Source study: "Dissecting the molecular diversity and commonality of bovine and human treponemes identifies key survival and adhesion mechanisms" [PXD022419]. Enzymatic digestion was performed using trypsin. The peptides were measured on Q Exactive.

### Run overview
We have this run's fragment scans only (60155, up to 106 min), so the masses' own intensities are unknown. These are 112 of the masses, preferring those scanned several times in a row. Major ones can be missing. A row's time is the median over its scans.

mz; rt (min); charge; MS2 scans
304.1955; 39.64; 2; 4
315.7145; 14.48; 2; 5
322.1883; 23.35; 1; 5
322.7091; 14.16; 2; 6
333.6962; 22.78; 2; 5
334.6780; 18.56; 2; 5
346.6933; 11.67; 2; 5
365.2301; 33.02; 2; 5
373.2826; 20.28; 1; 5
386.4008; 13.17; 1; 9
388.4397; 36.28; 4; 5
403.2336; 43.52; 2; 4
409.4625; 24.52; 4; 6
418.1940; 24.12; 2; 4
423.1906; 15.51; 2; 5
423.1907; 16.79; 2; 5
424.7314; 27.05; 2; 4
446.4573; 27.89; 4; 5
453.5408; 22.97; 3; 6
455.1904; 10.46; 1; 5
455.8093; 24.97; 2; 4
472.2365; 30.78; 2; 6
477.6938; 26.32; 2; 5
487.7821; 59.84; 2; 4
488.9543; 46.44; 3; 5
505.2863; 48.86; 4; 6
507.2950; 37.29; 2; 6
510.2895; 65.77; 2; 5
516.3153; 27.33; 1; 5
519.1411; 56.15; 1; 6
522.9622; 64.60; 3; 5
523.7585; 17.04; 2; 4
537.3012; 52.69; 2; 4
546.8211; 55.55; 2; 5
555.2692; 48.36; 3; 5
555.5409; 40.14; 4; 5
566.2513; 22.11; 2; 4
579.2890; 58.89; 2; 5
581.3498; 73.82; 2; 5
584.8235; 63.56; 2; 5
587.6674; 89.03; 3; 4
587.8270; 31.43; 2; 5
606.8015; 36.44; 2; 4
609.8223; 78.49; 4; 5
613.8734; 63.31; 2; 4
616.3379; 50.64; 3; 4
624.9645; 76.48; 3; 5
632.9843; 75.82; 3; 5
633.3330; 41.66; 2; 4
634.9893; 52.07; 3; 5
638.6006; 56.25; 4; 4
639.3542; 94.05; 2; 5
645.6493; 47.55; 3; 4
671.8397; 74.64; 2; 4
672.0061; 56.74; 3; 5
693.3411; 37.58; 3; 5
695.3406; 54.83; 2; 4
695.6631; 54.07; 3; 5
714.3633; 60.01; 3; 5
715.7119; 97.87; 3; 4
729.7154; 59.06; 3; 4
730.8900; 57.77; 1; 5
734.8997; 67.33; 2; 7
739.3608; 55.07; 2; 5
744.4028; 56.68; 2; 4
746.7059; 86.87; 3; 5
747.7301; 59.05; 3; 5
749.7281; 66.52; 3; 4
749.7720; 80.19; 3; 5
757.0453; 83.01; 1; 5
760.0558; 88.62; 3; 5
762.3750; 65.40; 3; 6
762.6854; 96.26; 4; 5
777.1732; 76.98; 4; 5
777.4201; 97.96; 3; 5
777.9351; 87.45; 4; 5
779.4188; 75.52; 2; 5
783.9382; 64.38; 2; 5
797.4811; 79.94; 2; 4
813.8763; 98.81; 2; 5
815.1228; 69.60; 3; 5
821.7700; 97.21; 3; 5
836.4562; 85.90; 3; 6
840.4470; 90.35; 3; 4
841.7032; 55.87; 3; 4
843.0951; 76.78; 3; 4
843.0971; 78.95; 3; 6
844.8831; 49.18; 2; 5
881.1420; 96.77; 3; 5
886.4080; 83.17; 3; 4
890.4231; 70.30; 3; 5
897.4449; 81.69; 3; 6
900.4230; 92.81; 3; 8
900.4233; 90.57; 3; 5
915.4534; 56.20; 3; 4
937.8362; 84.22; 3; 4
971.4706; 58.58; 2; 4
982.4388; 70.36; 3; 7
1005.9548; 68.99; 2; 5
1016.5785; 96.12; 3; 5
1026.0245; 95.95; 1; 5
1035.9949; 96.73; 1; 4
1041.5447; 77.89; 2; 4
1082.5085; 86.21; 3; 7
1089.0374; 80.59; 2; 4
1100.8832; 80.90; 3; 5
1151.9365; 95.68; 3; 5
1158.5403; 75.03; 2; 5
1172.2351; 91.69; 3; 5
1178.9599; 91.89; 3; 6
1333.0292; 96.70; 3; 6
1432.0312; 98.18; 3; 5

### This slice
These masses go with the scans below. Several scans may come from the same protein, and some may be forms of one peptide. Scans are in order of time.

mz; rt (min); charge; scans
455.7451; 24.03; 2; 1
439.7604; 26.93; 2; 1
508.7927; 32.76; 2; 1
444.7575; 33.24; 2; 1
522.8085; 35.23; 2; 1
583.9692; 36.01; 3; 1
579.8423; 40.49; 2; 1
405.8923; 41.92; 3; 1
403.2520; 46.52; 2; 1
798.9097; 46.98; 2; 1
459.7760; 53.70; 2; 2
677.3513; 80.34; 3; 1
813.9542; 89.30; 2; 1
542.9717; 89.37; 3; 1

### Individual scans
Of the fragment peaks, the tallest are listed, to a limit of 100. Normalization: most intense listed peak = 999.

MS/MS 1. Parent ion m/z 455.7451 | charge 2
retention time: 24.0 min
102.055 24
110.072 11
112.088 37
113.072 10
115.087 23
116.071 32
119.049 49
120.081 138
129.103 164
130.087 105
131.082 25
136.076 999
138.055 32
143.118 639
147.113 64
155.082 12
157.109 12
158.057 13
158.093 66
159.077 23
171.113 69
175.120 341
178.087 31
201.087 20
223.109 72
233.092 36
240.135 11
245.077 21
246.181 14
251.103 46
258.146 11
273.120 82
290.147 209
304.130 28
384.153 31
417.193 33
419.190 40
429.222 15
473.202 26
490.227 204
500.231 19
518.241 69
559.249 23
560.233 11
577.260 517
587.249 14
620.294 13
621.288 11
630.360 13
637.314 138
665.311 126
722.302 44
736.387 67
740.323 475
Possible sequences:
1. RMETFVK: 0.90
Protein: DEAD/DEAH box helicase (TPHV1_70044, A0A0B7H2J0, Treponema phagedenis)
Explained peaks: 147.113 -> y1, 246.181 -> y2, 417.193 -> b3, 518.241 -> b4, 665.311 -> b5, 129.103 -> y1-18, 130.087 -> y1-17, 500.231 -> b4-18, 637.314 -> a5, 102.055 -> imm E, 112.088 -> imm R-17, 120.081 -> imm F

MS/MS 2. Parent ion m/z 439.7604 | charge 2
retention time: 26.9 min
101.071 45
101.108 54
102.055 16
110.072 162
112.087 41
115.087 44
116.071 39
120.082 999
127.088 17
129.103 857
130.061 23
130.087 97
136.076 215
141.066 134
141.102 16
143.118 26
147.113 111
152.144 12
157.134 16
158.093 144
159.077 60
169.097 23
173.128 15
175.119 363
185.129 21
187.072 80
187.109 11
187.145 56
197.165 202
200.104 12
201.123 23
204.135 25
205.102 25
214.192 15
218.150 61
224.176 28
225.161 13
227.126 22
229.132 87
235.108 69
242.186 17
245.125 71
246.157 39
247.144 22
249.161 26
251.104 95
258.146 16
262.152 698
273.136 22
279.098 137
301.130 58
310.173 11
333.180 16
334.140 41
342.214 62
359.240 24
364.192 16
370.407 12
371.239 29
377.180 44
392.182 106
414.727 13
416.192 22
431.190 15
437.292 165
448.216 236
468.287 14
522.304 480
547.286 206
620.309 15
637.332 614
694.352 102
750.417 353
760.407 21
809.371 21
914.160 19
Possible sequences:
1. KIDYLAR: 0.99
Protein: DEAD/DEAH box helicase (TPHV1_70044, A0A0B7H2J0, Treponema phagedenis)
Explained peaks: 175.119 -> y1, 246.157 -> y2, 359.240 -> y3, 522.304 -> y4, 637.332 -> y5, 750.417 -> y6, 242.186 -> b2, 158.093 -> y1-17, 229.132 -> y2-17, 342.214 -> y3-17, 620.309 -> y5-17, 224.176 -> b2-18, 225.161 -> b2-17, 101.108 -> a1, 214.192 -> a2, 392.182 -> int IDY, 112.087 -> imm R-17, 136.076 -> imm Y
Probably mixed in: ADFVADSR (2+, m/z 440.71): 187.072 -> b2, 262.152 -> y2, 334.140 -> b3, 377.180 -> y3, 448.216 -> y4, 547.286 -> y5, 694.352 -> y6

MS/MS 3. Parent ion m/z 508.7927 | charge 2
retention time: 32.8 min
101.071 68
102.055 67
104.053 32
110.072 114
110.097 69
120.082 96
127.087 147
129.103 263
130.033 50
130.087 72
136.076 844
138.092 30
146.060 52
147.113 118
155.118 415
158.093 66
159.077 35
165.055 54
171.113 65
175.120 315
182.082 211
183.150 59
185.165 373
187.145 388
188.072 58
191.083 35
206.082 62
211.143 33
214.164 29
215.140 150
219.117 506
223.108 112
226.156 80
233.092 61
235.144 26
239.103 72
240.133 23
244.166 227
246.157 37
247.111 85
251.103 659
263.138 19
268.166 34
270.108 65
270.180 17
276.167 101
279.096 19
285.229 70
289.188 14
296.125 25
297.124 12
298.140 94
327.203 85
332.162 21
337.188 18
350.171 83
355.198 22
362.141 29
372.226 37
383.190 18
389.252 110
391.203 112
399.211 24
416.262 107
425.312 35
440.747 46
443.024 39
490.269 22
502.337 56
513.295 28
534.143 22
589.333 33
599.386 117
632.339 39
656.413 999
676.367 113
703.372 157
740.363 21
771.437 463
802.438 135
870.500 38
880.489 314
Possible sequences:
1. TLVATDVAAR: 0.99
Protein: DEAD/DEAH box helicase (TPHV1_70044, A0A0B7H2J0, Treponema phagedenis)
Explained peaks: 175.120 -> y1, 246.157 -> y2, 416.262 -> y4, 632.339 -> y6, 703.372 -> y7, 802.438 -> y8, 215.140 -> b2, 771.437 -> b8, 158.093 -> y1-17, 187.145 -> a2
Probably mixed in: M[+15.9949]VDGPIITR (2+, m/z 509.28): 247.111 -> b2, 276.167 -> y2, 362.141 -> b3, 389.252 -> y3, 502.337 -> y4, 599.386 -> y5, 656.413 -> y6

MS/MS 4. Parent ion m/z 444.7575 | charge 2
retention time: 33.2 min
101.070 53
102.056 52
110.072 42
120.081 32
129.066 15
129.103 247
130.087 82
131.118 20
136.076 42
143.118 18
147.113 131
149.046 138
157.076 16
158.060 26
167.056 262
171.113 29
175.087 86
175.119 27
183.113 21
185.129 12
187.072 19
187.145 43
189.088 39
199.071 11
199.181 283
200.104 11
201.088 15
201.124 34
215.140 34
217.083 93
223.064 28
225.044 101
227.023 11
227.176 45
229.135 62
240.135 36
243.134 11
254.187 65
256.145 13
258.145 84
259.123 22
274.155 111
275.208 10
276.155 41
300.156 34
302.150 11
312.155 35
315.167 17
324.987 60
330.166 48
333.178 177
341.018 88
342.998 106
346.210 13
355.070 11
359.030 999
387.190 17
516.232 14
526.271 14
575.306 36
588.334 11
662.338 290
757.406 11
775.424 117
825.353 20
Possible sequences:
1. ILSELGEK: 0.98
Protein: DEAD/DEAH box helicase (TPHV1_70044, A0A0B7H2J0, Treponema phagedenis)
Explained peaks: 147.113 -> y1, 276.155 -> y2, 333.178 -> y3, 575.306 -> y5, 662.338 -> y6, 775.424 -> y7, 227.176 -> b2, 129.103 -> y1-18, 130.087 -> y1-17, 258.145 -> y2-18, 315.167 -> y3-18, 757.406 -> y7-18, 199.181 -> a2, 300.156 -> int ELG, 312.155 -> int LSE-18, 330.166 -> int LSE, 387.190 -> int SELG, 102.056 -> imm E

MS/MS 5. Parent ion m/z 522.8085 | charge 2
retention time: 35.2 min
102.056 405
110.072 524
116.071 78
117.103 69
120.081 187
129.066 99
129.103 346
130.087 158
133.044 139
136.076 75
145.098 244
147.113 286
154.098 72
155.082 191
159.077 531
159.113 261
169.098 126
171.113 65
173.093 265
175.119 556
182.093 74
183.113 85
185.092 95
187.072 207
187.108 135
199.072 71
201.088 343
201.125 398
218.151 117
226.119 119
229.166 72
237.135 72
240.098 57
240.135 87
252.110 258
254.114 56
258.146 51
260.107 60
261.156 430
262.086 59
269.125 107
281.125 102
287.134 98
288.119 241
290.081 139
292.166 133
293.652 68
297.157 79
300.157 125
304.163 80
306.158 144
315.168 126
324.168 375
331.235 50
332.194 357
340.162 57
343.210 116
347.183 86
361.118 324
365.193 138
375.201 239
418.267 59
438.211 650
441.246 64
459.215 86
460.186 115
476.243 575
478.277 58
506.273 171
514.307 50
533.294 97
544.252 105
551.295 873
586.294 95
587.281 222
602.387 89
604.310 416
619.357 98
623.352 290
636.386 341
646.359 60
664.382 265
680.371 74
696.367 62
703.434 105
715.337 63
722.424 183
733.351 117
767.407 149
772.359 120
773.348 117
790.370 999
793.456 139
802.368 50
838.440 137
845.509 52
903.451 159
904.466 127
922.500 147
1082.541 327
Possible sequences:
1. QAAATALSLAK: 0.90
Protein: DEAD/DEAH box helicase (TPHV1_70044, A0A0B7H2J0, Treponema phagedenis)
Explained peaks: 147.113 -> y1, 218.151 -> y2, 331.235 -> y3, 418.267 -> y4, 602.387 -> y6, 703.434 -> y7, 845.509 -> y9, 129.103 -> y1-18, 130.087 -> y1-17, 201.125 -> y2-17, 182.093 -> b2-18, 254.114 -> b3-17, 324.168 -> b4-18, 696.367 -> b8-18
Probably mixed in: SVHNLIIGEQTAER (3+, m/z 522.95): 175.119 -> y1, 187.108 -> b2, 304.163 -> y2, 375.201 -> y3, 438.211 -> b4, 551.295 -> b5, 604.310 -> y5, 664.382 -> b6, 733.351 -> y6, 790.370 -> y7, 903.451 -> y8

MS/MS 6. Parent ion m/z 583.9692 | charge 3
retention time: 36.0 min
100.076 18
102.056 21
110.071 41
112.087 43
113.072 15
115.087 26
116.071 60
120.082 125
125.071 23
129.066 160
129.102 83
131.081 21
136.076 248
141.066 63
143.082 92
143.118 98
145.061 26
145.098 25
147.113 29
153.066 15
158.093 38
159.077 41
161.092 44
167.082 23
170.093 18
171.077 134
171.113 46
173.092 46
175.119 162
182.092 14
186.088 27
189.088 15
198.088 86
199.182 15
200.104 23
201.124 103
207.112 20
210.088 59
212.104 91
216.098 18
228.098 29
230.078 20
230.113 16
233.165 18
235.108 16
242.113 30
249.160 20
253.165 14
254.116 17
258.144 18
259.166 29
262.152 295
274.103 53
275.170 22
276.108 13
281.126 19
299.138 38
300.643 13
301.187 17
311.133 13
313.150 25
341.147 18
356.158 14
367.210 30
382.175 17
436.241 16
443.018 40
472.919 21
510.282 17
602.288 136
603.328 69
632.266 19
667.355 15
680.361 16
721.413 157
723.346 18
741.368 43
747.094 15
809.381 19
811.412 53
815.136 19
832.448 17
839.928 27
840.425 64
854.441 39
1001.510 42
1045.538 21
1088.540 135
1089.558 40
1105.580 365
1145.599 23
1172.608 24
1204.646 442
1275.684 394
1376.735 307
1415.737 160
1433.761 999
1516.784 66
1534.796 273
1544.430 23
Possible sequences:
1. AGSTGTAVSFIRPNESR: 0.99
Protein: DEAD/DEAH box helicase (TPHV1_70044, A0A0B7H2J0, Treponema phagedenis)
Explained peaks: 175.119 -> y1, 262.152 -> y2, 602.288 -> y5, 436.241 -> y7^2, 1105.580 -> y9, 1204.646 -> y10, 1275.684 -> y11, 1376.735 -> y12, 1433.761 -> y13, 1534.796 -> y14, 811.412 -> y15^2, 839.928 -> y16^2, 129.066 -> b2, 216.098 -> b3, 680.361 -> b14^2, 158.093 -> y1-17, 741.368 -> y6-17, 854.441 -> y7-17, 1001.510 -> y8-17, 1088.540 -> y9-17, 1415.737 -> y13-18, 1516.784 -> y14-18, 198.088 -> b3-18, 299.138 -> b4-18, 356.158 -> b5-18, 131.081 -> int TG-28, 141.066 -> int TG-18, 143.118 -> int AV-28, 145.061 -> int GS, 145.098 -> int TA-28, 159.077 -> int TG, 161.092 -> int ST-28, 171.077 -> int ST-18, 171.113 -> int AV, 173.092 -> int TA, 189.088 -> int ST, 207.112 -> int SF-28, 212.104 -> int PN, 230.113 -> int GTA, 235.108 -> int SF, 258.144 -> int AVS, 341.147 -> int PNE, 102.056 -> imm E, 112.087 -> imm R-17, 120.082 -> imm F

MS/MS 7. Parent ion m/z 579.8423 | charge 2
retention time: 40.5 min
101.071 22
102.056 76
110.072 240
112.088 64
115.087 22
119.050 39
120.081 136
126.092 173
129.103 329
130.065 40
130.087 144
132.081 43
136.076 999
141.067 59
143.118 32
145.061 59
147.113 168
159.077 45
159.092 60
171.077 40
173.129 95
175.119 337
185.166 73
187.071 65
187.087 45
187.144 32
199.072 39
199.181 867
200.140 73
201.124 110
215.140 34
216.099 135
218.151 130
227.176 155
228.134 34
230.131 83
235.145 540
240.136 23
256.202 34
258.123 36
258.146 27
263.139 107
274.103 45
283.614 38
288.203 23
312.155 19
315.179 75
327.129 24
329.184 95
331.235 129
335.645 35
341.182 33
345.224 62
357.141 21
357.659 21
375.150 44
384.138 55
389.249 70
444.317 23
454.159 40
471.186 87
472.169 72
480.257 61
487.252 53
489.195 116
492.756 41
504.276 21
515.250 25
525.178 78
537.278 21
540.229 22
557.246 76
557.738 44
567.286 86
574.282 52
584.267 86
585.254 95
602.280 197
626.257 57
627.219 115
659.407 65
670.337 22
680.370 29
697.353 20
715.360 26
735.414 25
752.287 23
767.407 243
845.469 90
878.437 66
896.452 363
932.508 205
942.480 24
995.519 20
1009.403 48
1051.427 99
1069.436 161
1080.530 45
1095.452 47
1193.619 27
Possible sequences:
1. LLSGETNIIAK: 0.99
Protein: DEAD/DEAH box helicase (TPHV1_70044, A0A0B7H2J0, Treponema phagedenis)
Explained peaks: 147.113 -> y1, 218.151 -> y2, 331.235 -> y3, 444.317 -> y4, 659.407 -> y6, 845.469 -> y8, 932.508 -> y9, 227.176 -> b2, 715.360 -> b7, 129.103 -> y1-18, 130.087 -> y1-17, 200.140 -> y2-18, 201.124 -> y2-17, 697.353 -> b7-18, 199.181 -> a2, 240.136 -> int LSG-18, 258.146 -> int LSG, 274.103 -> int SGE, 329.184 -> int TNI, 375.150 -> int SGET, 102.056 -> imm E
Probably mixed in: YVESLSAYAR (2+, m/z 579.80): 175.119 -> y1, 263.139 -> b2, 480.257 -> y4, 567.286 -> y5, 680.370 -> y6, 767.407 -> y7, 896.452 -> y8, 995.519 -> y9

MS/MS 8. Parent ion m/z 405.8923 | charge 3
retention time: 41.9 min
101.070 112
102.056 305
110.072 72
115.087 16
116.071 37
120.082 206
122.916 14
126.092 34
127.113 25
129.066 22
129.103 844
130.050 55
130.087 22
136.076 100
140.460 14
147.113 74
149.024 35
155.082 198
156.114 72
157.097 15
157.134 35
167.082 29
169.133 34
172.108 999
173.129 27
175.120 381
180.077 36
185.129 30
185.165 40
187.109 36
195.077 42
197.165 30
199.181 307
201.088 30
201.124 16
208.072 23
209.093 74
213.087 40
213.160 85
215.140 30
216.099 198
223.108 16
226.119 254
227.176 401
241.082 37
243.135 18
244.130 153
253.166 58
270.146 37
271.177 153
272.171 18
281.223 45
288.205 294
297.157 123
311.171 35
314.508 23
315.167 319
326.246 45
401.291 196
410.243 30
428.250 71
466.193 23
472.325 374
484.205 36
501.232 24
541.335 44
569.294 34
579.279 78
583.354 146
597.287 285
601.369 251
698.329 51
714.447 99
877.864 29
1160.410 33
Possible sequences:
1. EEDKIEALIR: 0.99
Protein: DEAD/DEAH box helicase (TPHV1_70044, A0A0B7H2J0, Treponema phagedenis)
Explained peaks: 175.120 -> y1, 288.205 -> y2, 401.291 -> y3, 472.325 -> y4, 601.369 -> y5, 714.447 -> y6, 271.177 -> y2-17, 583.354 -> y5-18, 241.082 -> b2-18, 484.205 -> b4-18, 597.287 -> b5-18, 102.056 -> a1

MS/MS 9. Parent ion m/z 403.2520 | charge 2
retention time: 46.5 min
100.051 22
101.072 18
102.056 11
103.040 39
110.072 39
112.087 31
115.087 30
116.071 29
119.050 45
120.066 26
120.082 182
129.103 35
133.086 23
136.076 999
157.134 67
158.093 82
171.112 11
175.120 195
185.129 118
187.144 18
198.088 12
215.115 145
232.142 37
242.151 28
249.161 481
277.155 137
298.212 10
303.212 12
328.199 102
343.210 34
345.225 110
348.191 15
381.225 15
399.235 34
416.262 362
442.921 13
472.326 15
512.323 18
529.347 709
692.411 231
Possible sequences:
1. LYLALGR: 0.99
Protein: DEAD/DEAH box helicase (TPHV1_70044, A0A0B7H2J0, Treponema phagedenis)
Explained peaks: 175.120 -> y1, 232.142 -> y2, 345.225 -> y3, 416.262 -> y4, 529.347 -> y5, 692.411 -> y6, 277.155 -> b2, 158.093 -> y1-17, 215.115 -> y2-17, 328.199 -> y3-17, 399.235 -> y4-17, 512.323 -> y5-17, 249.161 -> a2, 157.134 -> int LA-28, 171.112 -> int LG, 185.129 -> int LA, 242.151 -> int ALG, 298.212 -> int LAL, 348.191 -> int YLA, 112.087 -> imm R-17, 136.076 -> imm Y

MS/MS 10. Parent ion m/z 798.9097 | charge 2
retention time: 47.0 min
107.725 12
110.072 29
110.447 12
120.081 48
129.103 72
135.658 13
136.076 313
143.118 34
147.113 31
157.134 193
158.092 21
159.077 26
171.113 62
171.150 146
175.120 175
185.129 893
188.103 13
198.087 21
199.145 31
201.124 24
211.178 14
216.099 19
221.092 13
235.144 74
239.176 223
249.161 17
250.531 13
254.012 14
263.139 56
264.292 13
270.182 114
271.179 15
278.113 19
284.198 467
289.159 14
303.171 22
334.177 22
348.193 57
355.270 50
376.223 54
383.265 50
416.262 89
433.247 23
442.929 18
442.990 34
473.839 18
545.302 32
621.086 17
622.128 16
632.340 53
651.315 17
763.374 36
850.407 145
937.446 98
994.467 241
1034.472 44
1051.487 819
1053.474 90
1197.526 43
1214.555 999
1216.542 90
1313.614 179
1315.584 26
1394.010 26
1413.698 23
Possible sequences:
1. IAVVYGGSSMSEQLR: 0.99
Protein: DEAD/DEAH box helicase (TPHV1_70044, A0A0B7H2J0, Treponema phagedenis)
Explained peaks: 175.120 -> y1, 416.262 -> y3, 545.302 -> y4, 632.340 -> y5, 763.374 -> y6, 850.407 -> y7, 937.446 -> y8, 994.467 -> y9, 1051.487 -> y10, 1214.555 -> y11, 1313.614 -> y12, 185.129 -> b2, 284.198 -> b3, 383.265 -> b4, 158.092 -> y1-17, 271.179 -> y2-17, 1034.472 -> y10-17, 1197.526 -> y11-17, 157.134 -> a2, 355.270 -> a4, 143.118 -> int AV-28, 171.113 -> int AV, 171.150 -> int VV-28, 199.145 -> int VV, 221.092 -> int YG, 235.144 -> int VY-28, 263.139 -> int VY, 270.182 -> int AVV, 278.113 -> int YGG, 433.247 -> int AVVY, 136.076 -> imm Y

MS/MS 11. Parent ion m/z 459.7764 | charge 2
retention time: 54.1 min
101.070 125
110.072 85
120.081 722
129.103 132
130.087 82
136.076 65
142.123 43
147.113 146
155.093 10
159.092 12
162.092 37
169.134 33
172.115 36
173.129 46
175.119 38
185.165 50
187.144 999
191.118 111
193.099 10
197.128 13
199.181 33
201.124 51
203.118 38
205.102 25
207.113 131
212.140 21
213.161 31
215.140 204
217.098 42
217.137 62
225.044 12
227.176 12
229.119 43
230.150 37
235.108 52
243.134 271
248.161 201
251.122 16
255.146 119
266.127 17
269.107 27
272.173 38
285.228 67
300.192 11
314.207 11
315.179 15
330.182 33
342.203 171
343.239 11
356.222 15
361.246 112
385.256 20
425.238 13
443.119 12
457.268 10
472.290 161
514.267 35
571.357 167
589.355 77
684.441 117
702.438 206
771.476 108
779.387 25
Possible sequences:
1. FSLVSLPR: 0.99
Protein: DEAD/DEAH box helicase (TPHV1_70044, A0A0B7H2J0, Treponema phagedenis)
Explained peaks: 175.119 -> y1, 272.173 -> y2, 385.256 -> y3, 472.290 -> y4, 571.357 -> y5, 684.441 -> y6, 771.476 -> y7, 235.108 -> b2, 255.146 -> y2-17, 217.098 -> b2-18, 330.182 -> b3-18, 207.113 -> a2, 300.192 -> int SLV, 120.081 -> imm F

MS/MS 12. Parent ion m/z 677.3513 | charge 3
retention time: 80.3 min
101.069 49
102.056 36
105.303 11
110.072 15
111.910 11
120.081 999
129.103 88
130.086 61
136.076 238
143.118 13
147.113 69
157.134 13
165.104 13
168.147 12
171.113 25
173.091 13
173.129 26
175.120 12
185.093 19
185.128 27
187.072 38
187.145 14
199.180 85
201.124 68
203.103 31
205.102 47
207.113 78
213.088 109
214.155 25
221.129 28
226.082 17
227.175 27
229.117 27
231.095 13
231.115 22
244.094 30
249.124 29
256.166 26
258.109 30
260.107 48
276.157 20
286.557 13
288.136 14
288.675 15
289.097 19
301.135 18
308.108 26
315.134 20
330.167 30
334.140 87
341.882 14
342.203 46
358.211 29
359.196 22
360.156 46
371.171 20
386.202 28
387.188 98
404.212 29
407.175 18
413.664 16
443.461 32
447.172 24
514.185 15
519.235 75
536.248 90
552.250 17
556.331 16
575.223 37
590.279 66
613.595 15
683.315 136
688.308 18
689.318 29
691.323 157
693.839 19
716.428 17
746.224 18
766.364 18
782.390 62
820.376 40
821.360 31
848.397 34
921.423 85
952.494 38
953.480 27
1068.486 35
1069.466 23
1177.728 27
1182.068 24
Possible sequences:
1. LIDITPDFYGLVFC[+57.0215]QTK: 0.99
Protein: DEAD/DEAH box helicase (TPHV1_70044, A0A0B7H2J0, Treponema phagedenis)
Explained peaks: 147.113 -> y1, 536.248 -> y4, 683.315 -> y5, 782.390 -> y6, 952.494 -> y8, 689.318 -> y11^2, 227.175 -> b2, 342.203 -> b3, 556.331 -> b5, 129.103 -> y1-18, 130.086 -> y1-17, 358.211 -> y3-18, 359.196 -> y3-17, 199.180 -> a2, 143.118 -> int GL-28, 171.113 -> int GL, 185.093 -> int PD-28, 201.124 -> int ID-28, 213.088 -> int PD, 229.117 -> int ID, 289.097 -> int C[+57.0215]Q, 308.108 -> int FC[+57.0215], 330.167 -> int DIT, 360.156 -> int PDF, 407.175 -> int VFC[+57.0215], 101.069 -> imm Q, 120.081 -> imm F, 136.076 -> imm Y
Probably mixed in: EGFMQIAAIFTETADQEK (3+, m/z 676.99): 187.072 -> b2, 276.157 -> y2, 334.140 -> b3, 404.212 -> y3, 590.279 -> y5, 691.323 -> y6, 848.397 -> b8, 1068.486 -> y9

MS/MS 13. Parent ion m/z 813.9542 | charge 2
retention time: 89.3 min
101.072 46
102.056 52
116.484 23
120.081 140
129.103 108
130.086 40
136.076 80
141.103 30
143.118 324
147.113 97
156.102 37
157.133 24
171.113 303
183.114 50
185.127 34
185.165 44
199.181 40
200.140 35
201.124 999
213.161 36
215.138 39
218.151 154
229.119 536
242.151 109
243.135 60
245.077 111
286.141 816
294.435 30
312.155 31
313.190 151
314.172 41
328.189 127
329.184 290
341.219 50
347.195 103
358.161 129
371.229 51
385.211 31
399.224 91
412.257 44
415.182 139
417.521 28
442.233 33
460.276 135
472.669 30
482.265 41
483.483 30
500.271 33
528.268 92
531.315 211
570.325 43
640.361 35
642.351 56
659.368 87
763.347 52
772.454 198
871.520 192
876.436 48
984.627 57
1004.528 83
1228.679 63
Possible sequences:
1. DIGLEDIVLQAIEAK: 0.99
Protein: DEAD/DEAH box helicase (TPHV1_70044, A0A0B7H2J0, Treponema phagedenis)
Explained peaks: 147.113 -> y1, 218.151 -> y2, 347.195 -> y3, 460.276 -> y4, 531.315 -> y5, 659.368 -> y6, 772.454 -> y7, 871.520 -> y8, 1228.679 -> y11, 229.119 -> b2, 286.141 -> b3, 399.224 -> b4, 528.268 -> b5, 129.103 -> y1-18, 130.086 -> y1-17, 200.140 -> y2-18, 329.184 -> y3-18, 642.351 -> y6-17, 201.124 -> a2, 371.229 -> a4, 500.271 -> a5, 143.118 -> int IG-28, 157.133 -> int AI-28, 171.113 -> int IG, 185.127 -> int AI, 185.165 -> int IV-28, 213.161 -> int IV, 215.138 -> int LE-28, 242.151 -> int LQ, 243.135 -> int LE, 245.077 -> int ED, 313.190 -> int LQA, 314.172 -> int AIE, 328.189 -> int DIV, 341.219 -> int VLQ, 358.161 -> int LED, 385.211 -> int AIEA, 412.257 -> int VLQA, 415.182 -> int GLED, 442.233 -> int QAIE, 101.072 -> imm Q, 102.056 -> imm E

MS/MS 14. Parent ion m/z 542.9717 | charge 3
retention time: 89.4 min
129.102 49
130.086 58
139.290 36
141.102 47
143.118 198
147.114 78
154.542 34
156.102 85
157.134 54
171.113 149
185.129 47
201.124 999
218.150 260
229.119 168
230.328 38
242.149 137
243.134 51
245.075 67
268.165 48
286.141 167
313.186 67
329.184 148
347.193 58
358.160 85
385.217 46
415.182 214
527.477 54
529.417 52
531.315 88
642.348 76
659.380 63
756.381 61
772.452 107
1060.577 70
The same neutral mass as scan 13, in a different charge state and at about the same time. The peaks in common include that scan's b2, b3, y1, y2, y3, y5, y6 and y7.
Possible sequences:
1. DIGLEDIVLQAIEAK: 0.99
Protein: DEAD/DEAH box helicase (TPHV1_70044, A0A0B7H2J0, Treponema phagedenis)
Explained peaks: 147.114 -> y1, 218.150 -> y2, 347.193 -> y3, 531.315 -> y5, 659.380 -> y6, 772.452 -> y7, 229.119 -> b2, 286.141 -> b3, 756.381 -> b7, 129.102 -> y1-18, 130.086 -> y1-17, 329.184 -> y3-18, 642.348 -> y6-17, 201.124 -> a2, 143.118 -> int IG-28, 157.134 -> int AI-28, 171.113 -> int IG, 185.129 -> int AI, 242.149 -> int LQ, 243.134 -> int LE, 245.075 -> int ED, 313.186 -> int LQA, 358.160 -> int LED, 415.182 -> int GLED

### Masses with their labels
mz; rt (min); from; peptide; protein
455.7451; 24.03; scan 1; RMETFVK; DEAD/DEAH box helicase (A0A0B7H2J0)
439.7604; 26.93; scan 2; KIDYLAR; DEAD/DEAH box helicase (A0A0B7H2J0)
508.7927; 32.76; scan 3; TLVATDVAAR; DEAD/DEAH box helicase (A0A0B7H2J0)
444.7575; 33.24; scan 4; ILSELGEK; DEAD/DEAH box helicase (A0A0B7H2J0)
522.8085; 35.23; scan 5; QAAATALSLAK; DEAD/DEAH box helicase (A0A0B7H2J0)
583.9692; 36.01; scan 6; AGSTGTAVSFIRPNESR; DEAD/DEAH box helicase (A0A0B7H2J0)
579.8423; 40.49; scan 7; LLSGETNIIAK; DEAD/DEAH box helicase (A0A0B7H2J0)
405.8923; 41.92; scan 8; EEDKIEALIR; DEAD/DEAH box helicase (A0A0B7H2J0)
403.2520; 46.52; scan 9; LYLALGR; DEAD/DEAH box helicase (A0A0B7H2J0)
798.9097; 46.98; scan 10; IAVVYGGSSMSEQLR; DEAD/DEAH box helicase (A0A0B7H2J0)
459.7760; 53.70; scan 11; FSLVSLPR; DEAD/DEAH box helicase (A0A0B7H2J0)
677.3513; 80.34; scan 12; LIDITPDFYGLVFC[+57.0215]QTK; DEAD/DEAH box helicase (A0A0B7H2J0)
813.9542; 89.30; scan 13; DIGLEDIVLQAIEAK; DEAD/DEAH box helicase (A0A0B7H2J0)
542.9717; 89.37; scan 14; DIGLEDIVLQAIEAK; DEAD/DEAH box helicase (A0A0B7H2J0)

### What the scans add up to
- Scans 1, 2, 3, 4, 5, 6, 7, 8, 9, 10, 11, 12, 13 and 14: 13 peptides of DEAD/DEAH box helicase (TPHV1_70044, A0A0B7H2J0, Treponema phagedenis). These scans cover residues 42-56, 72-82, 138-152, 261-287, 330-339, 371-394, 419-426, 534-540, 573-591 and 626-632 of its 653 residues.